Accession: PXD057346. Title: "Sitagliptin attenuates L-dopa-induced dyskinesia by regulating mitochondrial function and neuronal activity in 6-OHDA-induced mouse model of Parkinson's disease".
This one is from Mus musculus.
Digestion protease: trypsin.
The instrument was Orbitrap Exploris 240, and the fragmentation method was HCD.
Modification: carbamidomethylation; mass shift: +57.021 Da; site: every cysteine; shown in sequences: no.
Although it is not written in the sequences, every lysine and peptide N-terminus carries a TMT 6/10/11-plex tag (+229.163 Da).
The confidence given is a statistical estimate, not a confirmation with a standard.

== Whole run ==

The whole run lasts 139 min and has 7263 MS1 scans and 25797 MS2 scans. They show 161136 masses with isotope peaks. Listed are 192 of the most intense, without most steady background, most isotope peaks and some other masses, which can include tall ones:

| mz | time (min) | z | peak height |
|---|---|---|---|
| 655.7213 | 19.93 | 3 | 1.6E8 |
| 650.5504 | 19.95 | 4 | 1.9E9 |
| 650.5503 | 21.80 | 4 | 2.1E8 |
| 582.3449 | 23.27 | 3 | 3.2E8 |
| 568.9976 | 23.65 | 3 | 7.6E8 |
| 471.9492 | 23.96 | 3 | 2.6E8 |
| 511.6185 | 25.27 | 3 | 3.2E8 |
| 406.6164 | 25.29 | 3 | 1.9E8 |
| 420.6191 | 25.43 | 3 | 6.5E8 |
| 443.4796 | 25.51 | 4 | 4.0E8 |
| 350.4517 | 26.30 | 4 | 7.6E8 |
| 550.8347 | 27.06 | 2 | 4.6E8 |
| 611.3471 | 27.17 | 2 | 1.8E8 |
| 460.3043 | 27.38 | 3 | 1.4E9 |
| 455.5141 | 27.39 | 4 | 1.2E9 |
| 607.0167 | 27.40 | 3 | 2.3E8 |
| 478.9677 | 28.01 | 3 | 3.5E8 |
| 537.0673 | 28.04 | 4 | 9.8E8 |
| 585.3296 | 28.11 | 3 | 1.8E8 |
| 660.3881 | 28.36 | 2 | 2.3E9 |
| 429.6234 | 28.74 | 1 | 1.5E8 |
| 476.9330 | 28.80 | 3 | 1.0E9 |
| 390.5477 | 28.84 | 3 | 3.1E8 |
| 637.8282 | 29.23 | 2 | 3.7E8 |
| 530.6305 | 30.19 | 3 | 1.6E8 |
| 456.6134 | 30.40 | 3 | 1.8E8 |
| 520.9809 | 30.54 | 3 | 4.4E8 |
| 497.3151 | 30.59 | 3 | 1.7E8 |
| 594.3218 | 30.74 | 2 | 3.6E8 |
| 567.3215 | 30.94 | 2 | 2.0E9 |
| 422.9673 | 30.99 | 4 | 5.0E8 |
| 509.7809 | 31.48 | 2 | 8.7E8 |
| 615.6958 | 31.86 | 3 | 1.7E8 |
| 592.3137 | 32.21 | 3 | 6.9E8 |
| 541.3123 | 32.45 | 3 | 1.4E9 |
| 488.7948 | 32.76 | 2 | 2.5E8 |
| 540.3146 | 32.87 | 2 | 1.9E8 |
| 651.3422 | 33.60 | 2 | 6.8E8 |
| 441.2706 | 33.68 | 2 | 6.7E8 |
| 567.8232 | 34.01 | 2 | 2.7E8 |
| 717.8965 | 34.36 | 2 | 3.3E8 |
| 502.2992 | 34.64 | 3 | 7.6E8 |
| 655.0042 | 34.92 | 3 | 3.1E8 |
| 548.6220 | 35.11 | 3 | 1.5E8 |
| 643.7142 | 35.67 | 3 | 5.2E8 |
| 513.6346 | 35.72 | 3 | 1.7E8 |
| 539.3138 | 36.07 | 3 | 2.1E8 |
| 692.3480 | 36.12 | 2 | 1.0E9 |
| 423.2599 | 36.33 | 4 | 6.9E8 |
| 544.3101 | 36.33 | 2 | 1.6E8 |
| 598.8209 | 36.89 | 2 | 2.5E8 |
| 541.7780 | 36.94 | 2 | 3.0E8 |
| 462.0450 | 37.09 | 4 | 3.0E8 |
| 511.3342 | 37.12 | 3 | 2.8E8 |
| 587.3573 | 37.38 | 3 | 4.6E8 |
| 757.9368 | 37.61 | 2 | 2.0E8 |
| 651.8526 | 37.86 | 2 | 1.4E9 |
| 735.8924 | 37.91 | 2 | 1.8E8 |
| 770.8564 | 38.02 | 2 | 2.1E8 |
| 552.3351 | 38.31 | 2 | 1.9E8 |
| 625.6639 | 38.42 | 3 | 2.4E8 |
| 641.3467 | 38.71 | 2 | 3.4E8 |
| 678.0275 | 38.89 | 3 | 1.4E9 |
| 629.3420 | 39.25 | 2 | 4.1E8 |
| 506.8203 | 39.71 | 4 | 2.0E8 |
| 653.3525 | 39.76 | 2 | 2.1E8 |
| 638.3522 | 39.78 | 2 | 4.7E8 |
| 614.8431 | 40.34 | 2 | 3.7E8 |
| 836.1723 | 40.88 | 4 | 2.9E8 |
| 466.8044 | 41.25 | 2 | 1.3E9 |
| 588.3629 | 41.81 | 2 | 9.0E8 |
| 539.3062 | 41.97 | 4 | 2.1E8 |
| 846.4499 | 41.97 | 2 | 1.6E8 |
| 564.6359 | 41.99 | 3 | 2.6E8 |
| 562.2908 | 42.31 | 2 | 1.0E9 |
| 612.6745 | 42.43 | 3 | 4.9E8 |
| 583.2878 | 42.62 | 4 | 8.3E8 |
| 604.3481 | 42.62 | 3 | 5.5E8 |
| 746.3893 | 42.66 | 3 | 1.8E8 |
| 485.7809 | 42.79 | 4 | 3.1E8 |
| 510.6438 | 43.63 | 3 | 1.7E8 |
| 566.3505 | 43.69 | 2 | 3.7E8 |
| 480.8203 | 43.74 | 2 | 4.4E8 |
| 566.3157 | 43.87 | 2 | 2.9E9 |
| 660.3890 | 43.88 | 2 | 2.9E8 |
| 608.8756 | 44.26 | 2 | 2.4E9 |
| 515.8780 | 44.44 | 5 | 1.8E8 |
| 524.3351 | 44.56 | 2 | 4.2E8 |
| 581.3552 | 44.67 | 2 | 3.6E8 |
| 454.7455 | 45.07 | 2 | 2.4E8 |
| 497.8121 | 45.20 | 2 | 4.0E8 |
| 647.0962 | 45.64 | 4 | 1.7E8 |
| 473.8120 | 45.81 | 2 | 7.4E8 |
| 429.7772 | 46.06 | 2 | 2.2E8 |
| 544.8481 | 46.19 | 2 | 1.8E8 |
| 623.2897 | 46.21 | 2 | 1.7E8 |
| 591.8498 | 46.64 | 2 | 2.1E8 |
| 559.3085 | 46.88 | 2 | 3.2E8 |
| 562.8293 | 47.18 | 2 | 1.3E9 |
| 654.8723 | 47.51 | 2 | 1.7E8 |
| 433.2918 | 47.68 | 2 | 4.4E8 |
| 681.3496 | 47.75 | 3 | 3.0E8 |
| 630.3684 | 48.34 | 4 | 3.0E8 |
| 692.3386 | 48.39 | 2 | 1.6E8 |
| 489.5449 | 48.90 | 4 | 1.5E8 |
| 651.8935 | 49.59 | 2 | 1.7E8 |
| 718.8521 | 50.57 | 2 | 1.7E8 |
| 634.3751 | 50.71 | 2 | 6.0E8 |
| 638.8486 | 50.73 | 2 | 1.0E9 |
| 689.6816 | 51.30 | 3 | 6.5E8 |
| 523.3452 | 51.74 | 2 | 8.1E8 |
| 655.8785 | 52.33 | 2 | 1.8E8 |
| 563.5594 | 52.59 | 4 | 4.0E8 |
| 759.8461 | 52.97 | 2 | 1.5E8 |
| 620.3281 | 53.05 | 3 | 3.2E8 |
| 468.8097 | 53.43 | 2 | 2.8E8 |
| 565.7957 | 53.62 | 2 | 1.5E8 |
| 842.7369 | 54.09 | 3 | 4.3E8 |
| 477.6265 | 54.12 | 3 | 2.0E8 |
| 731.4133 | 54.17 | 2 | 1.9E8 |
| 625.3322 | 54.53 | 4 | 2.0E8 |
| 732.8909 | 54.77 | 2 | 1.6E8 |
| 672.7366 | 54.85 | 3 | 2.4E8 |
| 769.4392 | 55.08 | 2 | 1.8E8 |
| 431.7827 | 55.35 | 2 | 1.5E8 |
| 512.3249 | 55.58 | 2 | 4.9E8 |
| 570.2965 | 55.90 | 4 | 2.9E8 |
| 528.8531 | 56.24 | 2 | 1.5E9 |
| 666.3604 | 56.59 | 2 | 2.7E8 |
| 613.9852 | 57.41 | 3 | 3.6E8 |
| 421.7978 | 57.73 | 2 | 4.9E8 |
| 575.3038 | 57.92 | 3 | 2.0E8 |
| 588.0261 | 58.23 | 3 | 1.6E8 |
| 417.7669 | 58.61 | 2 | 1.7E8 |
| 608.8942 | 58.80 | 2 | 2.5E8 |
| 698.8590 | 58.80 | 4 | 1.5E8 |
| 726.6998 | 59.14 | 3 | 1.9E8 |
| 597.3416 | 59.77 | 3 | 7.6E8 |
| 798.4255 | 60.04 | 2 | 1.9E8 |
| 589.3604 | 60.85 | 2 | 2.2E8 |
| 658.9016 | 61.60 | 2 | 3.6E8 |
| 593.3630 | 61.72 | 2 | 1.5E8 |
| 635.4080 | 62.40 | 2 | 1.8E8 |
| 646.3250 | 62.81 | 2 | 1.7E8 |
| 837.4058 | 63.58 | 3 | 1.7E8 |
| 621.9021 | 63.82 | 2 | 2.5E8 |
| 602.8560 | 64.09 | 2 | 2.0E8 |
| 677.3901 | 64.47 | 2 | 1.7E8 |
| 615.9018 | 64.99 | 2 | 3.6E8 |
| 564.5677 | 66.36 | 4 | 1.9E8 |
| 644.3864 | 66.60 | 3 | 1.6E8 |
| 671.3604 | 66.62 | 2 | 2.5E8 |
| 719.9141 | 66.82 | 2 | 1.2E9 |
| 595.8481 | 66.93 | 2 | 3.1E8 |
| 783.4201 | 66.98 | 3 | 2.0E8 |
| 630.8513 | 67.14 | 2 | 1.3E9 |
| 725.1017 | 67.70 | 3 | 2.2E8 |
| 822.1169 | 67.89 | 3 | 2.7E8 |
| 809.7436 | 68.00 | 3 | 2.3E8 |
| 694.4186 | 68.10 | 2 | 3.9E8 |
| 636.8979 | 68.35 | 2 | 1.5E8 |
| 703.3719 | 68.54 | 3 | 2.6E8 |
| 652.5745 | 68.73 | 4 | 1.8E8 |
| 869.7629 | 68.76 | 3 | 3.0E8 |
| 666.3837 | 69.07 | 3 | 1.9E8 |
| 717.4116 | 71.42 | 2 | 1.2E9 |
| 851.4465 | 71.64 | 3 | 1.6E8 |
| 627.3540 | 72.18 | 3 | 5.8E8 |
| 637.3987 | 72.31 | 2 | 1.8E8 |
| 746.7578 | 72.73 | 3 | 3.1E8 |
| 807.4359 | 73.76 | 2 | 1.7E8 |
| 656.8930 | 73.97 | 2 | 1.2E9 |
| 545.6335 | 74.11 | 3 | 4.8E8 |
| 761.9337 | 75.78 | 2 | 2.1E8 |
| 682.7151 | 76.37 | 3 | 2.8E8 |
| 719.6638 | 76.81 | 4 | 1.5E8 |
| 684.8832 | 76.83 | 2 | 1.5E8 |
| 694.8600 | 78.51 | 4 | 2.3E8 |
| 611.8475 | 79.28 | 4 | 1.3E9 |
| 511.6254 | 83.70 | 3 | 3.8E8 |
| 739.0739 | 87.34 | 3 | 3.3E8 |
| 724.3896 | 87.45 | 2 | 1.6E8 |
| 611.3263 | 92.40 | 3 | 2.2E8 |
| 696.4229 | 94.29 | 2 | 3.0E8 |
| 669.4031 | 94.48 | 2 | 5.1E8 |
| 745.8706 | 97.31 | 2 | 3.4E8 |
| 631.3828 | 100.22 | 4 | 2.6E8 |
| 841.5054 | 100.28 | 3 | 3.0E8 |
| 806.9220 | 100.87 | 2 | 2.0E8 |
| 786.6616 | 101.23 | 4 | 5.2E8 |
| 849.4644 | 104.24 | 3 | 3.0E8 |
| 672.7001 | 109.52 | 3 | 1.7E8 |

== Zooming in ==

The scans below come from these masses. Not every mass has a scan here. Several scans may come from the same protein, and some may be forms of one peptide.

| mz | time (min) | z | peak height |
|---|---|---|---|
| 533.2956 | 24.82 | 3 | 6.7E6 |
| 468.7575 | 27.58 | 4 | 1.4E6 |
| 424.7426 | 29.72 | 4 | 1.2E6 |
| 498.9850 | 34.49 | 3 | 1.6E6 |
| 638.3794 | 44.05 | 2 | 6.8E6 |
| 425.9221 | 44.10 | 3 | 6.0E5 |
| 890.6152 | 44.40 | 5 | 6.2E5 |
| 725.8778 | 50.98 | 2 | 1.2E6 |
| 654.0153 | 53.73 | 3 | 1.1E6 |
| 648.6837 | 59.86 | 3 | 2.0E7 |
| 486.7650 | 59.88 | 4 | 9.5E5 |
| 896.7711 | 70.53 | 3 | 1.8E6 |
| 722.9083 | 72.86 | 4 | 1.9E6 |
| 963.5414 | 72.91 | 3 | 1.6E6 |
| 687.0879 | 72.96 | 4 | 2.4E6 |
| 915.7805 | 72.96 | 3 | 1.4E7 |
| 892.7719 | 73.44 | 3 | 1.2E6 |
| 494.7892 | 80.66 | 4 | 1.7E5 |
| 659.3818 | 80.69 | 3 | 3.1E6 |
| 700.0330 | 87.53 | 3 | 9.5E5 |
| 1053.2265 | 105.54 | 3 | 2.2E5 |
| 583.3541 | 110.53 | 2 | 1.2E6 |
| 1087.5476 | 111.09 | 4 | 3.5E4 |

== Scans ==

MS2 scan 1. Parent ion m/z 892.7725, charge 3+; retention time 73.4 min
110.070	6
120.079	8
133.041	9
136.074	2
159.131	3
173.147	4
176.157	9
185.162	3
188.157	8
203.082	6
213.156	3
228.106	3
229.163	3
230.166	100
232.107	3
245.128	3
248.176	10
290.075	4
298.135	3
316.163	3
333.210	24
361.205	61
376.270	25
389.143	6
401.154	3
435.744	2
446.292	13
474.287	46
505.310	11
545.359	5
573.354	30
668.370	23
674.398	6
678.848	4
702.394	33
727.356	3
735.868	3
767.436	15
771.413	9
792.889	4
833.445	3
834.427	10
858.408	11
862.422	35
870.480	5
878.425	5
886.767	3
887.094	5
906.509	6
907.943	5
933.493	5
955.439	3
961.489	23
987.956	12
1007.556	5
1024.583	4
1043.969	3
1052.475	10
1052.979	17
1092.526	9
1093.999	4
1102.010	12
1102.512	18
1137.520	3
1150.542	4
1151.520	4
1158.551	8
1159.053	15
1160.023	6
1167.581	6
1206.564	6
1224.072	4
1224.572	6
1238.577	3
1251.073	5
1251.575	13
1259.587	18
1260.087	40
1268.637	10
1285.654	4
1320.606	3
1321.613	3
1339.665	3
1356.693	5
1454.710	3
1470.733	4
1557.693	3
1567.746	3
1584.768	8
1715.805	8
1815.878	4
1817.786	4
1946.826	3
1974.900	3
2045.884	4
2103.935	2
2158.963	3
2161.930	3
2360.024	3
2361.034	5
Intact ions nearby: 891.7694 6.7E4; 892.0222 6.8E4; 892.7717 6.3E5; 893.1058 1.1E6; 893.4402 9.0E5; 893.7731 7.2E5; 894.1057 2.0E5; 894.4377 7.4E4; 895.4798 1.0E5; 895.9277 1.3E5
Peak identities:
* 376.270 = y_1 +K
* 505.310 = y_2 +E
* 668.370 = y_3 +Y
* 767.436 = y_4 +V
* 1024.583 = y_6 +TR
* 1285.654 = y_8 +TC
* 1356.693 = y_9 +A
* 678.848 = y_9(2+)
* 1470.733 = y_10 +N
* 735.868 = y_10(2+)
* 1584.768 = y_11 +N
* 792.889 = y_11(2+)
* 1715.805 = y_12 +M
* 858.408 = y_12(2+)
* 907.943 = y_13(2+) +V
* 1974.900 = y_14 +C
* 987.956 = y_14(2+)
* 2103.935 = y_15 +E
* 1052.475 = y_15(2+)
* 1102.010 = y_16(2+) +V
* 1158.551 = y_17(2+) +I
* 361.205 = b_1 +M
* 474.287 = b_2 +I
* 573.354 = b_3 +V
* 702.394 = b_4 +E
* 862.422 = b_5 +C
* 961.489 = b_6 +V
* 1092.526 = b_7 +M
* 1206.564 = b_8 +N
* 1320.606 = b_9 +N
* 955.439 = b_14(2+)
* 906.509 = y_5-NH3
* 1007.556 = y_6-NH3
* 1167.581 = y_7-NH3
* 1268.637 = y_8-NH3
* 1339.665 = y_9-NH3
* 727.356 = y_10-NH3(2+)
* 1567.746 = y_11-NH3
* 1043.969 = y_15-NH3(2+)
* 333.210 = a_1
* 446.292 = a_2
* 545.359 = a_3
* 674.398 = a_4
* 834.427 = a_5
* 933.493 = a_6
* 886.767 = prec-H2O(3+)
* 887.094 = prec-NH3(3+)
* 185.162 = internal-IV-CO
* 213.156 = internal-IV
* 290.075 = internal-EC
* 389.143 = internal-VEC
* 133.041 = Imm-C(cam)
* 136.074 = Imm-Y
* 230.166 = cleaved tag
* 1052.979 = y_15(2+)+i
* 1102.512 = y_16(2+)+i
* 1159.053 = y_17(2+)+i
* 1321.613 = b_9+i
Candidates, best first:
1. MIVECVMNNATCTRVYEK (0.99)
Source protein: Fatty acid-binding protein 5 (Fabp5, Q05816)

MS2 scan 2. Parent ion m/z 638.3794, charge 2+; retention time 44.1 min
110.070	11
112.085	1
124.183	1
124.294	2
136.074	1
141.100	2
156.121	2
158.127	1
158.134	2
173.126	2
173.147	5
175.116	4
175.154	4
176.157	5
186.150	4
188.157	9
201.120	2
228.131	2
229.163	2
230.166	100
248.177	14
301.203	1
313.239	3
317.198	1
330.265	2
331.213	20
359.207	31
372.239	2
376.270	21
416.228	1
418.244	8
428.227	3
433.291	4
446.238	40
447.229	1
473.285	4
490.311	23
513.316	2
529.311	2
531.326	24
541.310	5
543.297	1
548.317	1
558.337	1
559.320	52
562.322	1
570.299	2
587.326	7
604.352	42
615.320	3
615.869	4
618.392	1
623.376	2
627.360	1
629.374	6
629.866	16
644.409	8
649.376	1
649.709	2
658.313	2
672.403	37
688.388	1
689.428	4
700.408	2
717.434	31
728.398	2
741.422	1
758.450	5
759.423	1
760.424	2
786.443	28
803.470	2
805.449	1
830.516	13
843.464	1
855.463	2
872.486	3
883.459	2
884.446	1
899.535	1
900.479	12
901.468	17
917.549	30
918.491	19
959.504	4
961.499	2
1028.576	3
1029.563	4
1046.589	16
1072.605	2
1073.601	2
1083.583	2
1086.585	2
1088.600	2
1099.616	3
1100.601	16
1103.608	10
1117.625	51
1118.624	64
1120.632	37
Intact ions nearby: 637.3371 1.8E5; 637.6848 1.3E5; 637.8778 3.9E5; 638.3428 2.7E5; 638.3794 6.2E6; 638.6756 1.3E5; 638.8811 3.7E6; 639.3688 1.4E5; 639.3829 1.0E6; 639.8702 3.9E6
Peak identities:
* 376.270 = y_1 +K
* 490.311 = y_2 +N
* 604.352 = y_3 +N
* 717.434 = y_4 +L
* 830.516 = y_5 +L
* 917.549 = y_6 +S
* 359.207 = b_1 +E
* 446.238 = b_2 +S
* 559.320 = b_3 +L
* 672.403 = b_4 +L
* 786.443 = b_5 +N
* 900.479 = b_6 +N
* 473.285 = y_2-NH3
* 587.326 = y_3-NH3
* 700.408 = y_4-NH3
* 899.535 = y_6-H2O
* 428.227 = b_2-H2O
* 541.310 = b_3-H2O
* 883.459 = b_6-NH3
* 331.213 = a_1
* 418.244 = a_2
* 531.326 = a_3
* 644.409 = a_4
* 758.450 = a_5
* 872.486 = a_6
* 629.374 = prec-H2O(2+)
* 629.866 = prec-NH3(2+)
* 173.126 = internal-SL-CO
* 201.120 = internal-SL
* 228.131 = internal-LN
* 230.166 = cleaved tag
Candidates, best first:
1. ESLLNNK (0.99)
Source protein: Regulator of nonsense transcripts 2 (Upf2, A2AT37)

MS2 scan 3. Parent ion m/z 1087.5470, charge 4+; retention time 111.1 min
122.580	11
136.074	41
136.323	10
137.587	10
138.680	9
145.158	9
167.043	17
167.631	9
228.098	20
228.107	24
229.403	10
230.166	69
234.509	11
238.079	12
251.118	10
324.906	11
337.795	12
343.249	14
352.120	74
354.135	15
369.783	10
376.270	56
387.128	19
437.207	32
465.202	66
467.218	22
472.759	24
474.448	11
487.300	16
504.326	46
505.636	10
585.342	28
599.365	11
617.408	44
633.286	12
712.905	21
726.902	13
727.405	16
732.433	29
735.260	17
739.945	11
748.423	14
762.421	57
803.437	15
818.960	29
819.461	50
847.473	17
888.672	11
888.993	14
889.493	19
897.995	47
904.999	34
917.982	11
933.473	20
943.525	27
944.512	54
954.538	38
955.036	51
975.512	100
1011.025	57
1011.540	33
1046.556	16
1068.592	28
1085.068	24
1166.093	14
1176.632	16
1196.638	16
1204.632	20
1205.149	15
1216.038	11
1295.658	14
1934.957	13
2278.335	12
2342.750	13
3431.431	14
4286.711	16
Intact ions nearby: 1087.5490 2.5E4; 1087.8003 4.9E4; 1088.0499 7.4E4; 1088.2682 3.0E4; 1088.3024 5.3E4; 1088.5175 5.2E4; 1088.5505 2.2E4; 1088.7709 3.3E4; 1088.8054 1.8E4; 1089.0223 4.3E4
Peak identities:
* 376.270 = y_1 +K
* 504.326 = y_2 +Q
* 617.408 = y_3 +L
* 732.433 = y_4 +N(deam)
* 944.512 = y_6 +PD
* 472.759 = y_6(2+)
* 343.249 = b_1 +L
* 585.342 = b_7(2+)
* 726.902 = b_9(2+) +PW
* 762.421 = b_10(2+) +A
* 818.960 = b_11(2+) +I
* 897.995 = b_13(2+) +GT
* 954.538 = b_14(2+) +L
* 1068.592 = b_16(2+) +LD
* 487.300 = y_2-NH3
* 888.993 = b_13-H2O(2+)
* 136.074 = Imm-Y
* 230.166 = cleaved tag
* 727.405 = b_9(2+)+i
* 819.461 = b_11(2+)+i
* 889.493 = b_13-H2O(2+)+i
* 955.036 = b_14(2+)+i
Candidates, best first:
1. LGPGEEKPWAIGTLLDTNGLYDEDVCTPDN(deam)LQK (0.85)
Source protein: Sphingomyelin phosphodiesterase 3 (Smpd3, Q9JJY3)

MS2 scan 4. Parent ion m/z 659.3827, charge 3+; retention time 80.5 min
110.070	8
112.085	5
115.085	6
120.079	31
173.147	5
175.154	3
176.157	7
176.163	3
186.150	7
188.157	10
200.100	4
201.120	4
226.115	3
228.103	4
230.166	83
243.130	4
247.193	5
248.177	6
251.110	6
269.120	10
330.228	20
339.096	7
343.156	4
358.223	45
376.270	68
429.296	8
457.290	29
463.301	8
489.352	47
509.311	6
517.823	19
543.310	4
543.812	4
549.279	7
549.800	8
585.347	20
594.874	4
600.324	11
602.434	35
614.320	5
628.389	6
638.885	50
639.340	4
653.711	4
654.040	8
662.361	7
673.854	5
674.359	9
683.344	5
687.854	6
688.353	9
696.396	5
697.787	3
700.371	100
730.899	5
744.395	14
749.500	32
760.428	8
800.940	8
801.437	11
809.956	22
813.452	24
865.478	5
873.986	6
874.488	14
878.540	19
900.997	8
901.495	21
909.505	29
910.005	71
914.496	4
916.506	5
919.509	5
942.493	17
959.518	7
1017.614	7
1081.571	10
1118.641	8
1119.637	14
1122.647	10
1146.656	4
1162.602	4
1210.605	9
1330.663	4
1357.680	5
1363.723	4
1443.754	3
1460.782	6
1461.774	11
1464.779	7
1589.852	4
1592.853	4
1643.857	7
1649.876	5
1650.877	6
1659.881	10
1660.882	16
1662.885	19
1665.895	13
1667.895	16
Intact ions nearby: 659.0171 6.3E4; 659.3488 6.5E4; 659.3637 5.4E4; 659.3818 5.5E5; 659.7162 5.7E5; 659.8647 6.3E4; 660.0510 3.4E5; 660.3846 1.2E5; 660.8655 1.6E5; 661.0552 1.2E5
Peak identities:
* 376.270 = y_1 +K
* 489.352 = y_2 +I
* 602.434 = y_3 +L
* 749.500 = y_4 +F
* 878.540 = y_5 +E
* 517.823 = y_6(2+) +R
* 638.885 = y_8(2+) +LE
* 696.396 = y_9(2+) +D
* 760.428 = y_10(2+) +Q
* 809.956 = y_11(2+) +V
* 358.223 = b_1 +Q
* 457.290 = b_2 +V
* 585.347 = b_3 +Q
* 700.371 = b_4 +D
* 813.452 = b_5 +L
* 942.493 = b_6 +E
* 549.800 = b_7(2+) +R
* 614.320 = b_8(2+) +E
* 687.854 = b_9(2+) +F
* 744.395 = b_10(2+) +L
* 800.940 = b_11(2+) +I
* 1017.614 = y_6-NH3
* 509.311 = y_6-NH3(2+)
* 1146.656 = y_7-NH3
* 683.344 = b_4-NH3
* 1081.571 = b_7-NH3
* 1210.605 = b_8-NH3
* 1357.680 = b_9-NH3
* 330.228 = a_1
* 429.296 = a_2
* 914.496 = a_6
* 653.711 = prec-NH3(3+)
* 243.130 = internal-LE
* 343.156 = internal-VQD
* 112.085 = Imm-R-NH3
* 120.079 = Imm-F
* 230.166 = cleaved tag
* 654.040 = prec-NH3(3+)+i
* 688.353 = b_9(2+)+i
* 801.437 = b_11(2+)+i
Candidates, best first:
1. QVQDLEREFLIK (0.99)
Source protein: Regulator of nonsense transcripts 2 (Upf2, A2AT37)

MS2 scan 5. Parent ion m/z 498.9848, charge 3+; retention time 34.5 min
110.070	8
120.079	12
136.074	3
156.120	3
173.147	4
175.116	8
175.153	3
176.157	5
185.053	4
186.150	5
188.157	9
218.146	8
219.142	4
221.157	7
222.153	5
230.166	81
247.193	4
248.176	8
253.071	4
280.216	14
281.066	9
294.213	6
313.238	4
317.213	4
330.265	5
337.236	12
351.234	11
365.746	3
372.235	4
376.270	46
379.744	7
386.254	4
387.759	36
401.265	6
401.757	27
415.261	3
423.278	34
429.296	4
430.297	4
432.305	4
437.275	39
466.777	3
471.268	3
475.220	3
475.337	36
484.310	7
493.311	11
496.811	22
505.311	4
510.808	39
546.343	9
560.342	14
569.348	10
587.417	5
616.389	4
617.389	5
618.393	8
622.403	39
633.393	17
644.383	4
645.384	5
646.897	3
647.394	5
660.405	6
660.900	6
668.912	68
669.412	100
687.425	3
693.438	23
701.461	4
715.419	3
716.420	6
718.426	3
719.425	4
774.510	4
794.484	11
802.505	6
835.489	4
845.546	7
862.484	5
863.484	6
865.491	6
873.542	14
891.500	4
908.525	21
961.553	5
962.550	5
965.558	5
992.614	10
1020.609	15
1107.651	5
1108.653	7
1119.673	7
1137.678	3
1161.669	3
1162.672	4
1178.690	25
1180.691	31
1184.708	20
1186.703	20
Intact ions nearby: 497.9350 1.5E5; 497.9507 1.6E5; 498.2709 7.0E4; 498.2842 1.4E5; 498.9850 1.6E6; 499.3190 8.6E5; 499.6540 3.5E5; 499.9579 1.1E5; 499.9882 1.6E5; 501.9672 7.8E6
Peak identities:
* 376.270 = y_1 +K
* 475.337 = y_2 +V
* 622.403 = y_3 +F
* 693.438 = y_4 +A
* 794.484 = y_5 +T
* 908.525 = y_6 +N
* 587.417 = b_1 +K
* 294.213 = b_1(2+)
* 701.461 = b_2 +N
* 351.234 = b_2(2+)
* 802.505 = b_3 +T
* 401.757 = b_3(2+)
* 873.542 = b_4 +A
* 437.275 = b_4(2+)
* 1020.609 = b_5 +F
* 510.808 = b_5(2+)
* 1119.673 = b_6 +V
* 560.342 = b_6(2+)
* 891.500 = y_6-NH3
* 774.510 = a_3
* 845.546 = a_4
* 992.614 = a_5
* 493.311 = prec-NH3(3+)
* 120.079 = Imm-F
* 230.166 = cleaved tag
Candidates, best first:
1. KNTAFVK (0.99)
Source protein: Regulator of nonsense transcripts 2 (Upf2, A2AT37)

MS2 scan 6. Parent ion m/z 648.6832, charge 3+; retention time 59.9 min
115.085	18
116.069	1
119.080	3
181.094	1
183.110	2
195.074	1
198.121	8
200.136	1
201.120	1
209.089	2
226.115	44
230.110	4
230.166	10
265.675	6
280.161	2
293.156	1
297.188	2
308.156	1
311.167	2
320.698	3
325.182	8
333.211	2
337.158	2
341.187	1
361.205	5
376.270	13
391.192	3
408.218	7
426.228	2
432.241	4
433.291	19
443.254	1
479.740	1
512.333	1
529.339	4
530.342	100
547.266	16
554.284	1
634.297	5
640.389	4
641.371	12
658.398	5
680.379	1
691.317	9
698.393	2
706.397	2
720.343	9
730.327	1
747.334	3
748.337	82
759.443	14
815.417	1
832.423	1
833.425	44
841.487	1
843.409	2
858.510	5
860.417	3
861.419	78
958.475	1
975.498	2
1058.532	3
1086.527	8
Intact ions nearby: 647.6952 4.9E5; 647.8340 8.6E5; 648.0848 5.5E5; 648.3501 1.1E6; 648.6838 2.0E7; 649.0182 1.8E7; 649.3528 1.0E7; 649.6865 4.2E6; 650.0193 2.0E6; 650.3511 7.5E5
Peak identities:
* 376.270 = y_1 +K
* 433.291 = y_2 +G
* 530.342 = y_3 +P
* 265.675 = y_3(2+)
* 658.398 = y_4 +Q
* 759.443 = y_5 +T
* 858.510 = y_6 +V
* 361.205 = b_1 +M
* 432.241 = b_2 +A
* 547.266 = b_3 +D
* 634.297 = b_4 +S
* 691.317 = b_5 +G
* 748.337 = b_6 +G
* 861.419 = b_7 +L
* 958.475 = b_8 +P
* 1086.527 = b_9 +Q
* 512.333 = y_3-H2O
* 640.389 = y_4-H2O
* 641.371 = y_4-NH3
* 841.487 = y_6-NH3
* 730.327 = b_6-H2O
* 843.409 = b_7-H2O
* 333.211 = a_1
* 720.343 = a_6
* 833.425 = a_7
* 1058.532 = a_9
* 183.110 = internal-VT-H2O
* 198.121 = internal-PQ-CO
* 201.120 = internal-VT
* 226.115 = internal-PQ
* 230.110 = internal-TQ
* 325.182 = internal-PQV
* 426.228 = internal-PQVT
* 554.284 = internal-PQVTQ
* 230.166 = cleaved tag
Candidates, best first:
1. MADSGGLPQVTQPGK (0.99)
Source protein: Protein NDRG4 (Ndrg4, Q8BTG7)

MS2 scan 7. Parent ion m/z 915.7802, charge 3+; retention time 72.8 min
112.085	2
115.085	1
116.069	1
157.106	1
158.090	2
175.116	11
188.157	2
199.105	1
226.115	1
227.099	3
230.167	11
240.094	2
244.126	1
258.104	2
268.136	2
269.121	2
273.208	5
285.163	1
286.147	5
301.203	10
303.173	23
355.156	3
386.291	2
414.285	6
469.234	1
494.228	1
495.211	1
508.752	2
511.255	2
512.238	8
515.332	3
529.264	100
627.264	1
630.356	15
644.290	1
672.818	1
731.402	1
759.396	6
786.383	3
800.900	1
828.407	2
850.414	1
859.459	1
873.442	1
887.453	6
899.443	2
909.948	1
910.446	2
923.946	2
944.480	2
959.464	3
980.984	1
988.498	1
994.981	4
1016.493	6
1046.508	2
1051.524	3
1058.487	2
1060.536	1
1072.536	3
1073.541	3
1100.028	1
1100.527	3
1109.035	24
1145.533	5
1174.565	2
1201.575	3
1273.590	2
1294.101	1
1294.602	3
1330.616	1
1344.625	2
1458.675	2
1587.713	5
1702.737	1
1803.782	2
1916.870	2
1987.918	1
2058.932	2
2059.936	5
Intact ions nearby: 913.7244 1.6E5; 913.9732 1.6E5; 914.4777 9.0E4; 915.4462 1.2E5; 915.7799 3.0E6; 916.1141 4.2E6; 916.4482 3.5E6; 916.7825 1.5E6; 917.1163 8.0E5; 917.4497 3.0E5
Peak identities:
* 175.116 = y_1 +R
* 303.173 = y_2 +Q
* 529.264 = y_4 +PE
* 644.290 = y_5 +D
* 828.407 = y_7 +AL
* 899.443 = y_8 +A
* 1046.508 = y_9 +F
* 1174.565 = y_10 +Q
* 800.900 = y_14(2+)
* 1058.487 = y_18(2+)
* 301.203 = b_1 +A
* 414.285 = b_2 +L
* 515.332 = b_3 +T
* 630.356 = b_4 +D
* 759.396 = b_5 +E
* 887.453 = b_6 +Q
* 1016.493 = b_7 +E
* 1145.533 = b_8 +E
* 1273.590 = b_9 +Q
* 1344.625 = b_10 +A
* 786.383 = b_12(2+) +AR
* 850.414 = b_13(2+) +Q
* 923.946 = b_14(2+) +F
* 959.464 = b_15(2+) +A
* 994.981 = b_16(2+) +A
* 1051.524 = b_17(2+) +L
* 1109.035 = b_18(2+) +D
* 157.106 = y_1-H2O
* 158.090 = y_1-NH3
* 285.163 = y_2-H2O
* 286.147 = y_2-NH3
* 511.255 = y_4-H2O
* 512.238 = y_4-NH3
* 627.264 = y_5-NH3
* 1100.028 = b_18-H2O(2+)
* 1100.527 = b_18-NH3(2+)
* 273.208 = a_1
* 386.291 = a_2
* 731.402 = a_5
* 859.459 = a_6
* 988.498 = a_7
* 199.105 = internal-PE-CO
* 227.099 = internal-PE
* 240.094 = internal-EQ-H2O
* 258.104 = internal-EQ
* 355.156 = internal-PEQ
* 112.085 = Imm-R-NH3
* 230.167 = cleaved tag
Candidates, best first:
1. ALTDEQEEQAARQFAALDPEQR (0.99)
Source protein: PHD finger protein 24 (Phf24, Q80TL4)

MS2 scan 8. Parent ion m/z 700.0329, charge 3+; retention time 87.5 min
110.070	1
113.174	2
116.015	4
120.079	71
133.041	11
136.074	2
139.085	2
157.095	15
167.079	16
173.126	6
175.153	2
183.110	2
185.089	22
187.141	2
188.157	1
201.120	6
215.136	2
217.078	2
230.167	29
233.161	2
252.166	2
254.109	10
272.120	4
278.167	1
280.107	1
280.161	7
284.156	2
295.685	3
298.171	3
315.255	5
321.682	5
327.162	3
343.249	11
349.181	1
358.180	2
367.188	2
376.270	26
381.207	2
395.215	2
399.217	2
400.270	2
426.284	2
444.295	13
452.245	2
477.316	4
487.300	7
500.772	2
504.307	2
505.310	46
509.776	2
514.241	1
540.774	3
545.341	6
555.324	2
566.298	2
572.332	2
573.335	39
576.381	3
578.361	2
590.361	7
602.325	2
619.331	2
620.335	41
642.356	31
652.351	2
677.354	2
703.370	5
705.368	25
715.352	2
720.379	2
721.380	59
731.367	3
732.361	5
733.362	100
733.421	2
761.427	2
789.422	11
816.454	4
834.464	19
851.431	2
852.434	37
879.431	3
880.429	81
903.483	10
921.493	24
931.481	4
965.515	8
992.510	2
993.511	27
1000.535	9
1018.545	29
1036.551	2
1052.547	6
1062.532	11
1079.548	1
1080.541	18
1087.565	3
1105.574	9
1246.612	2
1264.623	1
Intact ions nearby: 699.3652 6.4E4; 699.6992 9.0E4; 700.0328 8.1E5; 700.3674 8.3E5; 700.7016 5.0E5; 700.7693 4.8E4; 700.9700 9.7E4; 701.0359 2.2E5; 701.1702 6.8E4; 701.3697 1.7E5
Peak identities:
* 376.270 = y_1 +K
* 505.310 = y_2 +E
* 620.335 = y_3 +D
* 721.380 = y_4 +T
* 834.464 = y_5 +L
* 921.493 = y_6 +S
* 1018.545 = y_7 +P
* 509.776 = y_7(2+)
* 1105.574 = y_8 +S
* 343.249 = b_1 +L
* 444.295 = b_2 +T
* 573.335 = b_3 +E
* 733.362 = b_4 +C
* 880.429 = b_5 +F
* 993.511 = b_6 +L
* 1080.541 = b_7 +S
* 1264.623 = b_9 +PS
* 487.300 = y_2-H2O
* 602.325 = y_3-H2O
* 703.370 = y_4-H2O
* 816.454 = y_5-H2O
* 903.483 = y_6-H2O
* 452.245 = y_6-H2O(2+)
* 1000.535 = y_7-H2O
* 500.772 = y_7-H2O(2+)
* 1087.565 = y_8-H2O
* 426.284 = b_2-H2O
* 555.324 = b_3-H2O
* 715.352 = b_4-H2O
* 1062.532 = b_7-H2O
* 1246.612 = b_9-H2O
* 315.255 = a_1
* 545.341 = a_3
* 705.368 = a_4
* 852.434 = a_5
* 965.515 = a_6
* 1052.547 = a_7
* 157.095 = internal-SP-CO
* 167.079 = internal-SP-H2O
* 173.126 = internal-LS-CO
* 183.110 = internal-LS-H2O
* 185.089 = internal-SP
* 187.141 = internal-LT-CO
* 201.120 = internal-LS
* 215.136 = internal-LT
* 217.078 = internal-TD
* 254.109 = internal-SPS-H2O
* 272.120 = internal-SPS
* 280.161 = internal-LSP-H2O
* 298.171 = internal-LSP
* 399.217 = internal-PSLT
* 514.241 = internal-PSLTD
* 120.079 = Imm-F
* 133.041 = Imm-C(cam)
* 230.167 = cleaved tag
Candidates, best first:
1. LTECFLSPSLTDEK (0.99)
Source protein: Isoform 3 of cAMP and cAMP-inhibited cGMP 3',5'-cyclic phosphodiesterase 10A (Pde10a, Q8CA95-3) (or a close relative)

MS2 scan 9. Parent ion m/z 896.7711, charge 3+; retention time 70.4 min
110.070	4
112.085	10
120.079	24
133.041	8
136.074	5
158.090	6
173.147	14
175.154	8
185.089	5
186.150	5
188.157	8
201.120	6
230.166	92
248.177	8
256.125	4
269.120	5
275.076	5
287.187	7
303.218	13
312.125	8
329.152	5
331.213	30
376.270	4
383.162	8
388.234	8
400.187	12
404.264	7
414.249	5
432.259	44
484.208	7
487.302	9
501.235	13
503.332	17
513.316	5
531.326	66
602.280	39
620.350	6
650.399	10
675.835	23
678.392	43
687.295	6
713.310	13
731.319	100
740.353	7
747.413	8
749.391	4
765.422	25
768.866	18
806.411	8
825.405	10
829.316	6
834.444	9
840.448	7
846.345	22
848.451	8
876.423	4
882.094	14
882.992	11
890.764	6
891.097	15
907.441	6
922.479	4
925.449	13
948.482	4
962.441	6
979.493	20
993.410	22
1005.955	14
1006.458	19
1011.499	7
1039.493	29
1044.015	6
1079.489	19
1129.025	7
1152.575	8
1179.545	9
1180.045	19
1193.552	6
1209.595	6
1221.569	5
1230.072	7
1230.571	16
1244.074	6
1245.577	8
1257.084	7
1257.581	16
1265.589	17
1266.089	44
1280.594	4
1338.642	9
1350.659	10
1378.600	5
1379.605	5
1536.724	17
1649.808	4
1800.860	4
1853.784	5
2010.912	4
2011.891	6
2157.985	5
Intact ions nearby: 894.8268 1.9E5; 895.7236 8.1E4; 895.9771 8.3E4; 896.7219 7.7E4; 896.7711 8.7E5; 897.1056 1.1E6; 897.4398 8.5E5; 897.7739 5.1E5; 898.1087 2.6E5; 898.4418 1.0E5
Peak identities:
* 329.152 = y_3 +D(-h2o)GR
* 400.187 = y_4 +A
* 501.235 = y_5 +T
* 602.280 = y_6 +T
* 731.319 = y_7 +E
* 846.345 = y_8 +D
* 993.410 = y_9 +F
* 1350.659 = y_10 +K
* 675.835 = y_10(2+)
* 740.353 = y_11(2+) +E
* 1536.724 = y_12 +G
* 768.866 = y_12(2+)
* 1649.808 = y_13 +L
* 825.405 = y_13(2+)
* 962.441 = y_15(2+) +CN
* 2010.912 = y_16 +S
* 1005.955 = y_16(2+)
* 2157.985 = y_17 +F
* 1079.489 = y_17(2+)
* 1129.025 = y_18(2+) +V
* 1179.545 = y_19(2+) +T
* 331.213 = b_1 +T
* 432.259 = b_2 +T
* 531.326 = b_3 +V
* 678.392 = b_4 +F
* 765.422 = b_5 +S
* 925.449 = b_6 +C
* 1039.493 = b_7 +N
* 1152.575 = b_8 +L
* 1209.595 = b_9 +G
* 1338.642 = b_10 +E
* 848.451 = b_11(2+) +K
* 979.493 = b_13(2+) +FD
* 1044.015 = b_14(2+) +E
* 158.090 = y_1-NH3
* 312.125 = y_3-NH3
* 383.162 = y_4-NH3
* 484.208 = y_5-NH3
* 713.310 = y_7-H2O
* 829.316 = y_8-NH3
* 414.249 = b_2-H2O
* 513.316 = b_3-H2O
* 747.413 = b_5-H2O
* 907.441 = b_6-H2O
* 303.218 = a_1
* 404.264 = a_2
* 503.332 = a_3
* 650.399 = a_4
* 1011.499 = a_7
* 890.764 = prec-H2O(3+)
* 891.097 = prec-NH3(3+)
* 201.120 = internal-TV
* 275.076 = internal-CN
* 487.302 = internal-EK
* 620.350 = internal-KFD
* 749.391 = internal-EKFD
* 112.085 = Imm-R-NH3
* 120.079 = Imm-F
* 133.041 = Imm-C(cam)
* 230.166 = cleaved tag
* 1006.458 = y_16(2+)+i
* 1180.045 = y_19(2+)+i
Candidates, best first:
1. TTVFSCNLGEKFDETTAD(-h2o)GR (0.85)
Source protein: Fatty acid-binding protein 5 (Fabp5, Q05816)

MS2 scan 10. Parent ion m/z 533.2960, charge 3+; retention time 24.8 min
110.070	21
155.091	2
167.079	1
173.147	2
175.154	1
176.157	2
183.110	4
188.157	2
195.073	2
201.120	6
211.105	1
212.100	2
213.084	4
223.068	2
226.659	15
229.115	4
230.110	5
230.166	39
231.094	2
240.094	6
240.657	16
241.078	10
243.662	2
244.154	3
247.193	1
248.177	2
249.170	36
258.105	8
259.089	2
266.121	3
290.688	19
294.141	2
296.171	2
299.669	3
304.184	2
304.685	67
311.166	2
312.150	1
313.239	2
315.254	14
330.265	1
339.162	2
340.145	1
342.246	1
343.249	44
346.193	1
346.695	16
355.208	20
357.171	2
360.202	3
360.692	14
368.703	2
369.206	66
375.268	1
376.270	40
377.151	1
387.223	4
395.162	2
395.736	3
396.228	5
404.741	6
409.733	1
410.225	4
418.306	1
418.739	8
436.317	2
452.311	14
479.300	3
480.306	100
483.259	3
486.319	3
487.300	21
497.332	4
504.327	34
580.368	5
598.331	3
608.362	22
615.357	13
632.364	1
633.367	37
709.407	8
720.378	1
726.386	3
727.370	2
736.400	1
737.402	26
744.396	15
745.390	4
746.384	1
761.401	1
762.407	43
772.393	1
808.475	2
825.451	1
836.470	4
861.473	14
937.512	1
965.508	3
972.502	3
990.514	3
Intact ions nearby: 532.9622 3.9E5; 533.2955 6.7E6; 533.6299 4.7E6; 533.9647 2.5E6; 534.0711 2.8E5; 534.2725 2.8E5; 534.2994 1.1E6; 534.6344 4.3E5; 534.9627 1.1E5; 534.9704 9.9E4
Peak identities:
* 376.270 = y_1 +K
* 504.327 = y_2 +Q
* 633.367 = y_3 +E
* 762.407 = y_4 +E
* 861.473 = y_5 +V
* 990.514 = y_6 +E
* 343.249 = b_1 +I
* 480.306 = b_2 +H
* 240.657 = b_2(2+)
* 608.362 = b_3 +Q
* 304.685 = b_3(2+)
* 737.402 = b_4 +E
* 369.206 = b_4(2+)
* 836.470 = b_5 +V
* 418.739 = b_5(2+)
* 965.508 = b_6 +E
* 483.259 = b_6(2+)
* 486.319 = y_2-H2O
* 487.300 = y_2-NH3
* 244.154 = y_2-NH3(2+)
* 615.357 = y_3-H2O
* 744.396 = y_4-H2O
* 972.502 = y_6-H2O
* 296.171 = b_3-NH3(2+)
* 720.378 = b_4-NH3
* 360.202 = b_4-H2O(2+)
* 360.692 = b_4-NH3(2+)
* 409.733 = b_5-H2O(2+)
* 410.225 = b_5-NH3(2+)
* 315.254 = a_1
* 452.311 = a_2
* 580.368 = a_3
* 709.407 = a_4
* 808.475 = a_5
* 937.512 = a_6
* 201.120 = internal-EV-CO
* 211.105 = internal-EV-H2O
* 229.115 = internal-EV
* 230.110 = internal-QE-CO
* 231.094 = internal-EE-CO
* 240.094 = internal-QE-H2O
* 241.078 = internal-EE-H2O
* 258.105 = internal-QE
* 259.089 = internal-EE
* 266.121 = internal-HQ
* 339.162 = internal-QEV-H2O
* 357.171 = internal-QEV
* 377.151 = internal-HQE-H2O
* 395.162 = internal-HQE
* 110.070 = Imm-H
* 230.166 = cleaved tag
Candidates, best first:
1. IHQEVEEQK (0.99)
Source protein: IQ calmodulin-binding motif-containing protein 1 (Iqcb1, Q8BP00)

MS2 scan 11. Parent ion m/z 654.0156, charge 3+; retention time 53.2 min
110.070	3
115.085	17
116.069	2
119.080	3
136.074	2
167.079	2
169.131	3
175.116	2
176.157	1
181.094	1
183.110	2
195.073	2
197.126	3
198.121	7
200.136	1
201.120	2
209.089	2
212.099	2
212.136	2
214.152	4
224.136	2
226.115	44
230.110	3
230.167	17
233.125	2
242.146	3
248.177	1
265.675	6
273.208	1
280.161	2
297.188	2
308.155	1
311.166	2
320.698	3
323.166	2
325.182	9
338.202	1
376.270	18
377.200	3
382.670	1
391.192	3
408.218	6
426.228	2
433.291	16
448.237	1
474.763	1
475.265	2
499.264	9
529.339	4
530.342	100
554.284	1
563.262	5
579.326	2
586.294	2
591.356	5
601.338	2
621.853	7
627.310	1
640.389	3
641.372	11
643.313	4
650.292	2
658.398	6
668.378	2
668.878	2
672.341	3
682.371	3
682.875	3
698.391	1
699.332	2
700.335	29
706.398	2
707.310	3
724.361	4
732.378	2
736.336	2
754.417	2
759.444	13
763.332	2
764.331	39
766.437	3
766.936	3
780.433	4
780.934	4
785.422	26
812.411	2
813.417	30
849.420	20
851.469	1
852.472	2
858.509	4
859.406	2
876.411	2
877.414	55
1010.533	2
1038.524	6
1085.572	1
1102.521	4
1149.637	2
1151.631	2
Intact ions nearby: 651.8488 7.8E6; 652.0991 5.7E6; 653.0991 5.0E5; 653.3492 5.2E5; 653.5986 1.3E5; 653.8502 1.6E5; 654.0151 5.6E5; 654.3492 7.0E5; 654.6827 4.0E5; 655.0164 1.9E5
Relative to scan 6, this peptide measures about 16.00 Da heavier. Shared peaks include scan 6's y_1, y_2, y_3, y_3(2+), y_4, y_5 and y_6. Shifted by that mass: scan 6's b_1 to 377.200, b_2 to 448.237, b_3 to 563.262, b_4 to 650.292, b_5 to 707.310.
Peak identities:
* 376.270 = y_1 +K
* 433.291 = y_2 +G
* 530.342 = y_3 +P
* 265.675 = y_3(2+)
* 658.398 = y_4 +Q
* 759.444 = y_5 +T
* 858.509 = y_6 +V
* 377.200 = b_1 +M(ox)
* 448.237 = b_2 +A
* 563.262 = b_3 +D
* 650.292 = b_4 +S
* 707.310 = b_5 +G
* 764.331 = b_6 +G
* 877.414 = b_7 +L
* 1102.521 = b_9 +PQ
* 640.389 = y_4-H2O
* 641.372 = y_4-NH3
* 499.264 = b_3-CH4SO
* 586.294 = b_4-CH4SO
* 643.313 = b_5-CH4SO
* 700.335 = b_6-CH4SO
* 813.417 = b_7-CH4SO
* 859.406 = b_7-H2O
* 1038.524 = b_9-CH4SO
* 736.336 = a_6
* 849.420 = a_7
* 183.110 = internal-VT-H2O
* 198.121 = internal-PQ-CO
* 201.120 = internal-VT
* 212.099 = internal-TQ-H2O
* 226.115 = internal-PQ
* 230.110 = internal-TQ
* 325.182 = internal-PQV
* 426.228 = internal-PQVT
* 554.284 = internal-PQVTQ
* 230.167 = cleaved tag
Candidates, best first:
1. M(ox)ADSGGLPQVTQPGK (0.99)
Source protein: Protein NDRG4 (Ndrg4, Q8BTG7)

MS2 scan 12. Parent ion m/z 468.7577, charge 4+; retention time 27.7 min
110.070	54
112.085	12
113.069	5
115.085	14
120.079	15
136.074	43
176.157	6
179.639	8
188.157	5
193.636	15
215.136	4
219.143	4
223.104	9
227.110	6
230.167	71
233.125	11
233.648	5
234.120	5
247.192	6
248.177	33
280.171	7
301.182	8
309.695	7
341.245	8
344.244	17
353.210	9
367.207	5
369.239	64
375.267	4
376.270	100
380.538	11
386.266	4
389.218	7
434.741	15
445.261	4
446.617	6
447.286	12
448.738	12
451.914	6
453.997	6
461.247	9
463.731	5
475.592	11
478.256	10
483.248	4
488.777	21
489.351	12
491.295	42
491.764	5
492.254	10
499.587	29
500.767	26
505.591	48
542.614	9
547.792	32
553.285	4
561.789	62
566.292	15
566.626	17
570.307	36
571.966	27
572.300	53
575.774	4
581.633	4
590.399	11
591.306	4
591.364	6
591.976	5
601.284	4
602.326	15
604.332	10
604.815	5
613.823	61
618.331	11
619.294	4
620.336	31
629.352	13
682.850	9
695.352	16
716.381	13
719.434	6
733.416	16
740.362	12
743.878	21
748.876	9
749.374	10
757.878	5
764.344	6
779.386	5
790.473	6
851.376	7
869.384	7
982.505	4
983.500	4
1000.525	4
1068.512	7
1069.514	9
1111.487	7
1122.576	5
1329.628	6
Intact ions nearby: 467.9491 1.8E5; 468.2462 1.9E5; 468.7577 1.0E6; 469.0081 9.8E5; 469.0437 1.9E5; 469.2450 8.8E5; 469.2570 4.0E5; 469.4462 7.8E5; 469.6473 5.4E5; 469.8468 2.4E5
Peak identities:
* 376.270 = y_1 +K
* 491.295 = y_2 +D
* 620.336 = y_3 +E
* 445.261 = y_5(2+) +RL
* 488.777 = y_6(2+) +S
* 613.823 = y_8(2+) +SY
* 695.352 = y_9(2+) +Y
* 743.878 = y_10(2+) +P
* 386.266 = b_1 +R
* 193.636 = b_1(2+)
* 367.207 = b_4(2+) +PYS
* 448.738 = b_5(2+) +Y
* 983.500 = b_6 +S
* 492.254 = b_6(2+)
* 570.307 = b_7(2+) +R
* 380.538 = b_7(3+)
* 461.247 = b_9(3+) +LE
* 748.876 = b_10(2+) +D
* 499.587 = b_10(3+)
* 602.326 = y_3-H2O
* 604.815 = y_8-H2O(2+)
* 233.648 = b_2-NH3(2+)
* 629.352 = b_3-NH3
* 716.381 = b_4-NH3
* 483.248 = b_6-H2O(2+)
* 1122.576 = b_7-NH3
* 561.789 = b_7-NH3(2+)
* 618.331 = b_8-NH3(2+)
* 682.850 = b_9-NH3(2+)
* 740.362 = b_10-NH3(2+)
* 112.085 = Imm-R-NH3
* 136.074 = Imm-Y
* 230.167 = cleaved tag
* 749.374 = b_10(2+)+i
Candidates, best first:
1. RPYSYSRLEDK (0.99)
Source protein: Sphingomyelin phosphodiesterase 3 (Smpd3, Q9JJY3)

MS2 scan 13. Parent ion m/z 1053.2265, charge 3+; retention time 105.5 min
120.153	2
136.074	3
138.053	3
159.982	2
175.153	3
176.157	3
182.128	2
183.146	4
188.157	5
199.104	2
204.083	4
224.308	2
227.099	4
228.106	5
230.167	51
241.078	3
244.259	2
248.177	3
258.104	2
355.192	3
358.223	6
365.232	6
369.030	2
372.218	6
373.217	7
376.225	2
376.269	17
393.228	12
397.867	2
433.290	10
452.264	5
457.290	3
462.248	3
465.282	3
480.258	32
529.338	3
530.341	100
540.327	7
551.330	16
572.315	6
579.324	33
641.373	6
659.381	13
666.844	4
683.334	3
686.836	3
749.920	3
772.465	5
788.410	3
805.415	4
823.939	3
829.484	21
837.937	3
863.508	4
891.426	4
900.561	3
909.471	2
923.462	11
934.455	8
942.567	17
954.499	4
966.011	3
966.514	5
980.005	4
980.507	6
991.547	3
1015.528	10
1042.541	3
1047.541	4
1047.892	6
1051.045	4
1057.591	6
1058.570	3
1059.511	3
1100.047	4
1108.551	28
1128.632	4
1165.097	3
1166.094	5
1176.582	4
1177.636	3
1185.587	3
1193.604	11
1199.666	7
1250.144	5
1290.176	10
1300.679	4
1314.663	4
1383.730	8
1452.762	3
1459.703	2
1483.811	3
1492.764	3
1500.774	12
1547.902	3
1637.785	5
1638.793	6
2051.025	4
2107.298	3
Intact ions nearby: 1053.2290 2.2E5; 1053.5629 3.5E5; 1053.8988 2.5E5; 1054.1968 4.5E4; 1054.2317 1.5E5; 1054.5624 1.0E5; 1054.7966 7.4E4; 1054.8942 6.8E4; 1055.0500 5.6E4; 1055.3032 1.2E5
Peak identities:
* 376.269 = y_1 +K
* 433.290 = y_2 +G
* 530.341 = y_3 +P
* 659.381 = y_4 +E
* 772.465 = y_5 +L
* 829.484 = y_6 +G
* 942.567 = y_7 +L
* 1057.591 = y_8 +D
* 1128.632 = y_9 +A
* 1199.666 = y_10 +A
* 1483.811 = y_13 +GNL
* 991.547 = y_18(2+)
* 1290.176 = y_23(2+)
* 393.228 = b_1 +Y
* 480.258 = b_2 +S
* 579.324 = b_3 +V
* 805.415 = b_5 +PE
* 934.455 = b_6 +E
* 1047.541 = b_7 +L
* 1176.582 = b_8 +E
* 666.844 = b_9(2+) +R
* 788.410 = b_12(2+) +GSV
* 837.937 = b_13(2+) +V
* 923.462 = b_15(2+) +GN
* 980.005 = b_16(2+) +L
* 1015.528 = b_17(2+) +A
* 1051.045 = b_18(2+) +A
* 1108.551 = b_19(2+) +D
* 1165.097 = b_20(2+) +L
* 1193.604 = b_21(2+) +G
* 1250.144 = b_22(2+) +L
* 1314.663 = b_23(2+) +E
* 641.373 = y_4-H2O
* 462.248 = b_2-H2O
* 686.836 = b_10-NH3(2+)
* 1459.703 = b_11-NH3
* 1042.541 = b_18-NH3(2+)
* 1100.047 = b_19-NH3(2+)
* 365.232 = a_1
* 452.264 = a_2
* 551.330 = a_3
* 199.104 = internal-PE-CO
* 227.099 = internal-PE
* 258.104 = internal-AAD
* 136.074 = Imm-Y
* 230.167 = cleaved tag
* 980.507 = b_16(2+)+i
Candidates, best first:
1. YSVPEELERGSVVGNLAADLGLEPGK (0.99)
Source protein: Protocadherin gamma-A4 (Pcdhga4, Q91XY4)

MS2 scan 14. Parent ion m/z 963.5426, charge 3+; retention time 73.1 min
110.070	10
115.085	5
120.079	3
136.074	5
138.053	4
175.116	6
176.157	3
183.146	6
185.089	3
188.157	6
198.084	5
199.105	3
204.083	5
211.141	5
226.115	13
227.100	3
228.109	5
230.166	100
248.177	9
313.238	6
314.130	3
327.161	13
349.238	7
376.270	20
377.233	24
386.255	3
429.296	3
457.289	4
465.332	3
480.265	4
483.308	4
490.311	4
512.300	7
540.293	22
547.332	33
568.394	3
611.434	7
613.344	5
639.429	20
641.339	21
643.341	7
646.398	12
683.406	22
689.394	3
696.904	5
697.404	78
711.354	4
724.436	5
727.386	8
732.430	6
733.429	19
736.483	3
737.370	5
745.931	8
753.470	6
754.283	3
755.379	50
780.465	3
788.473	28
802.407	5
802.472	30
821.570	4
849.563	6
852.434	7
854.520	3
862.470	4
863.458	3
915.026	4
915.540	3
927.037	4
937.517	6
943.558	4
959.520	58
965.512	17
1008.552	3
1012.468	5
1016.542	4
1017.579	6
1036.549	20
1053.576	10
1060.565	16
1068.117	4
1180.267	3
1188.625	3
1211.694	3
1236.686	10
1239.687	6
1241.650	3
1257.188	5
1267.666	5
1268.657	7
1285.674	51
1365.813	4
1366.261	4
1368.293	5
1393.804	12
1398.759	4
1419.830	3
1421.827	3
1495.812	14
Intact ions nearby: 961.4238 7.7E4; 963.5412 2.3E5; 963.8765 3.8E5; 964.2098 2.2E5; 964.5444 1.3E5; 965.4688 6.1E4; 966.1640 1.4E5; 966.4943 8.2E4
Peak identities:
* 376.270 = y_1 +K
* 490.311 = y_2 +N
* 547.332 = y_3 +G
* 646.398 = y_4 +V
* 733.429 = y_5 +S
* 862.470 = y_6 +E
* 959.520 = y_7 +P
* 480.265 = y_7(2+)
* 1060.565 = y_8 +T
* 1188.625 = y_9 +Q
* 1285.674 = y_10 +P
* 643.341 = y_10(2+)
* 1398.759 = y_11 +I
* 1495.812 = y_12 +P
* 927.037 = y_13(2+) +K
* 377.233 = b_1 +F
* 540.293 = b_2 +Y
* 641.339 = b_3 +T
* 755.379 = b_4 +N
* 852.434 = b_5 +P
* 965.512 = b_6 +I
* 1036.549 = b_7 +A
* 1393.804 = b_8 +K
* 697.404 = b_8(2+)
* 745.931 = b_9(2+) +P
* 802.472 = b_10(2+) +I
* 915.026 = b_12(2+) +PQ
* 1267.666 = y_10-H2O
* 1268.657 = y_10-NH3
* 737.370 = b_4-H2O
* 349.238 = a_1
* 512.300 = a_2
* 613.344 = a_3
* 727.386 = a_4
* 937.517 = a_6
* 1008.552 = a_7
* 1365.813 = a_8
* 183.146 = internal-PI-CO
* 199.105 = internal-TP
* 211.141 = internal-PI
* 226.115 = internal-PQ
* 227.100 = internal-PE
* 314.130 = internal-PES
* 327.161 = internal-PQT
* 429.296 = internal-AK
* 568.394 = internal-KPI
* 639.429 = internal-PIAK
* 736.483 = internal-PIAKP
* 849.563 = internal-PIAKPI
* 120.079 = Imm-F
* 136.074 = Imm-Y
* 230.166 = cleaved tag
Candidates, best first:
1. FYTNPIAKPIPQTPESVGNK (0.99)
Source protein: Nuclear pore complex protein Nup98-Nup96 (Nup98, Q6PFD9)

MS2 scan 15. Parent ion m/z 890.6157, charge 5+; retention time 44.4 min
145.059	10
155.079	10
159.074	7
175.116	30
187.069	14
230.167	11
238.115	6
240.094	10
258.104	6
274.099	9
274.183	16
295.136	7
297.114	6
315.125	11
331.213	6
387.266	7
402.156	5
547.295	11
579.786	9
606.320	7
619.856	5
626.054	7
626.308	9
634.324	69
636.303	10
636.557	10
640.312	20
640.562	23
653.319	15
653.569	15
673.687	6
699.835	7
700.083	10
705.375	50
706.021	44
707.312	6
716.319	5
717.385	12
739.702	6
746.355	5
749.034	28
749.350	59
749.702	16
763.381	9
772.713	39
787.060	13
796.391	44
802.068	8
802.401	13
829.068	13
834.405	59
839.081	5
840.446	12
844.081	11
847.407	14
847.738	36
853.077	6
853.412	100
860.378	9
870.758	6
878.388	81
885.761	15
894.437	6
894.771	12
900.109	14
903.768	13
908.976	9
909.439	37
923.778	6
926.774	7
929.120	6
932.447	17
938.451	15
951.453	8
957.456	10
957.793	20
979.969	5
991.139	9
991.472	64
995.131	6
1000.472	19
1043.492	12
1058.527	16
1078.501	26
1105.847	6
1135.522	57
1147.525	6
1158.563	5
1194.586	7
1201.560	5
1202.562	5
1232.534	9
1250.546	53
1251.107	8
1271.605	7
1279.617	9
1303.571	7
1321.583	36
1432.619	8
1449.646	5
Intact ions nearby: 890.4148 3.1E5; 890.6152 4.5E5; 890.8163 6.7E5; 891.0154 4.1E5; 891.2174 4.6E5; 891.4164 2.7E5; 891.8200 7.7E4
Peak identities:
* 175.116 = y_1 +R
* 274.183 = y_2 +V
* 387.266 = y_3 +I
* 547.295 = y_4 +C
* 634.324 = y_5 +S
* 749.350 = y_6 +D
* 878.388 = y_7 +E
* 991.472 = y_8 +L
* 1078.501 = y_9 +S
* 1135.522 = y_10 +G
* 1250.546 = y_11 +D
* 1321.583 = y_12 +A
* 1449.646 = y_13 +Q
* 331.213 = b_1 +T
* 717.385 = b_5
* 705.375 = b_9(2+)
* 840.446 = b_12(2+) +GGR
* 908.976 = b_13(2+) +H
* 606.320 = b_13(3+)
* 1058.527 = b_16(2+) +PSD
* 706.021 = b_16(3+)
* 749.034 = b_17(3+) +E
* 1158.563 = b_18(2+) +A
* 772.713 = b_18(3+)
* 796.391 = b_19(3+) +A
* 1251.107 = b_20(2+) +N
* 834.405 = b_20(3+)
* 1279.617 = b_21(2+) +G
* 853.412 = b_21(3+)
* 885.761 = b_22(3+) +P
* 909.439 = b_23(3+) +A
* 938.451 = b_24(3+) +S
* 957.456 = b_25(3+) +G
* 1000.472 = b_26(3+) +E
* 860.378 = y_7-H2O
* 1232.534 = y_11-H2O
* 1303.571 = y_12-H2O
* 1432.619 = y_13-NH3
* 716.319 = y_13-H2O(2+)
* 145.059 = internal-SG
* 155.079 = internal-GP
* 159.074 = internal-AS
* 187.069 = internal-GE
* 240.094 = internal-EQ-H2O
* 258.104 = internal-EQ
* 274.099 = internal-SGE
* 297.114 = internal-GEQ-H2O
* 315.125 = internal-GEQ
* 402.156 = internal-SGEQ
* 230.167 = cleaved tag
* 957.793 = b_25(3+)+i
Candidates, best first:
1. TASVEYKGDGGRHPSDEAANGPASGEQADGSLEDSCIVR as its M+1 isotope (0.98)
Source protein: Sphingomyelin phosphodiesterase 3 (Smpd3, Q9JJY3)

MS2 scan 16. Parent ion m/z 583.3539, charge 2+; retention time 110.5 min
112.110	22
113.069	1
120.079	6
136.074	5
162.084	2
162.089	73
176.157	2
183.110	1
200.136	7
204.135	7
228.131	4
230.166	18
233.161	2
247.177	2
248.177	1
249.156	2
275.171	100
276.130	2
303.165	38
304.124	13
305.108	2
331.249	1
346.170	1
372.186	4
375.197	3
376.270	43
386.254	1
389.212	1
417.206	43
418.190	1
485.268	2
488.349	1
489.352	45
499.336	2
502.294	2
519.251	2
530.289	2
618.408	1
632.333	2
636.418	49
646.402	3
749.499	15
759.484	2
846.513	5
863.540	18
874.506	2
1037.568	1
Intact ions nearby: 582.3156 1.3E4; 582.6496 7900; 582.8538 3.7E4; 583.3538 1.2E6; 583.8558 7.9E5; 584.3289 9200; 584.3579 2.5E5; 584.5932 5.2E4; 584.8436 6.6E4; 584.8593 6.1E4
Peak identities: nothing assigned
Candidates, best first: no reliable match

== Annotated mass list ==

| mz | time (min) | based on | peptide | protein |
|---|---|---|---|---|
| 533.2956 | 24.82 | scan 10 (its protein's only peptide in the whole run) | IHQEVEEQK | Iqcb1 (rests on one peptide) |
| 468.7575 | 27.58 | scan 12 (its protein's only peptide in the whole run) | RPYSYSRLEDK | Smpd3 (rests on one peptide) |
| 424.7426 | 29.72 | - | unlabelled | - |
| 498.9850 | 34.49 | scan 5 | KNTAFVK | Upf2 |
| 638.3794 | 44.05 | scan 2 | ESLLNNK | Upf2 |
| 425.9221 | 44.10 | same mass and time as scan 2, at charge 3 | ESLLNNK | Upf2 |
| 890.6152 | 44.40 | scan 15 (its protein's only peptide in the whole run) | TASVEYKGDGGRHPSDEAANGPASGEQADGSLEDSCIVR as its M+1 isotope | Smpd3 (rests on one peptide) |
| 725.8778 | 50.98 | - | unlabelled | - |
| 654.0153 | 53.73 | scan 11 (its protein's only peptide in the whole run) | M(ox)ADSGGLPQVTQPGK | Ndrg4 (rests on one peptide) |
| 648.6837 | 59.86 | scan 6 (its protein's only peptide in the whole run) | MADSGGLPQVTQPGK | Ndrg4 (rests on one peptide) |
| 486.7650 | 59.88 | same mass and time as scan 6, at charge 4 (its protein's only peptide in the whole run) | MADSGGLPQVTQPGK | Ndrg4 (rests on one peptide) |
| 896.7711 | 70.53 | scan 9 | TTVFSCNLGEKFDETTAD(-h2o)GR | Fabp5 |
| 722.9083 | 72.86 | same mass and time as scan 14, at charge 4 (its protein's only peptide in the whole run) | FYTNPIAKPIPQTPESVGNK | Nup98 (rests on one peptide) |
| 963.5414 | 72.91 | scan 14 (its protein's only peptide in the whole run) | FYTNPIAKPIPQTPESVGNK | Nup98 (rests on one peptide) |
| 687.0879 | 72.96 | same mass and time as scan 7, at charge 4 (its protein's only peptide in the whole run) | ALTDEQEEQAARQFAALDPEQR | Phf24 (rests on one peptide) |
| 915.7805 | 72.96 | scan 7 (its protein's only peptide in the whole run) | ALTDEQEEQAARQFAALDPEQR | Phf24 (rests on one peptide) |
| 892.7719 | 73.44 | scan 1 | MIVECVMNNATCTRVYEK | Fabp5 |
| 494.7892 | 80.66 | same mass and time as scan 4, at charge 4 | QVQDLEREFLIK | Upf2 |
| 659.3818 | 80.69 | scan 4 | QVQDLEREFLIK | Upf2 |
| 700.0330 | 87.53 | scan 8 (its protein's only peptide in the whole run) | LTECFLSPSLTDEK | Pde10a (or a close relative) (rests on one peptide) |
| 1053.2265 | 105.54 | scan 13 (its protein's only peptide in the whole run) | YSVPEELERGSVVGNLAADLGLEPGK | Pcdhga4 (rests on one peptide) |
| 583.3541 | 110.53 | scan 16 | unlabelled | - |
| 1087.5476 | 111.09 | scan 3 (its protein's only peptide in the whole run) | LGPGEEKPWAIGTLLDTNGLYDEDVCTPDN(deam)LQK | Smpd3 (rests on one peptide) |

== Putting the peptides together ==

- Scans 1 and 9: 2 peptides of Fatty acid-binding protein 5 (Fabp5, Q05816). These scans cover residues 62-81 and 116-133 of its 135 residues.
- Scans 2, 4 and 5: 3 peptides of Regulator of nonsense transcripts 2 (Upf2, A2AT37). These scans cover residues 15-21, 169-175 and 997-1008 of its 1269 residues.
- Scans 3, 12 and 15: 3 peptides of Sphingomyelin phosphodiesterase 3 (Smpd3, Q9JJY3). These scans cover residues 93-103, 206-244 and 536-568 of its 655 residues.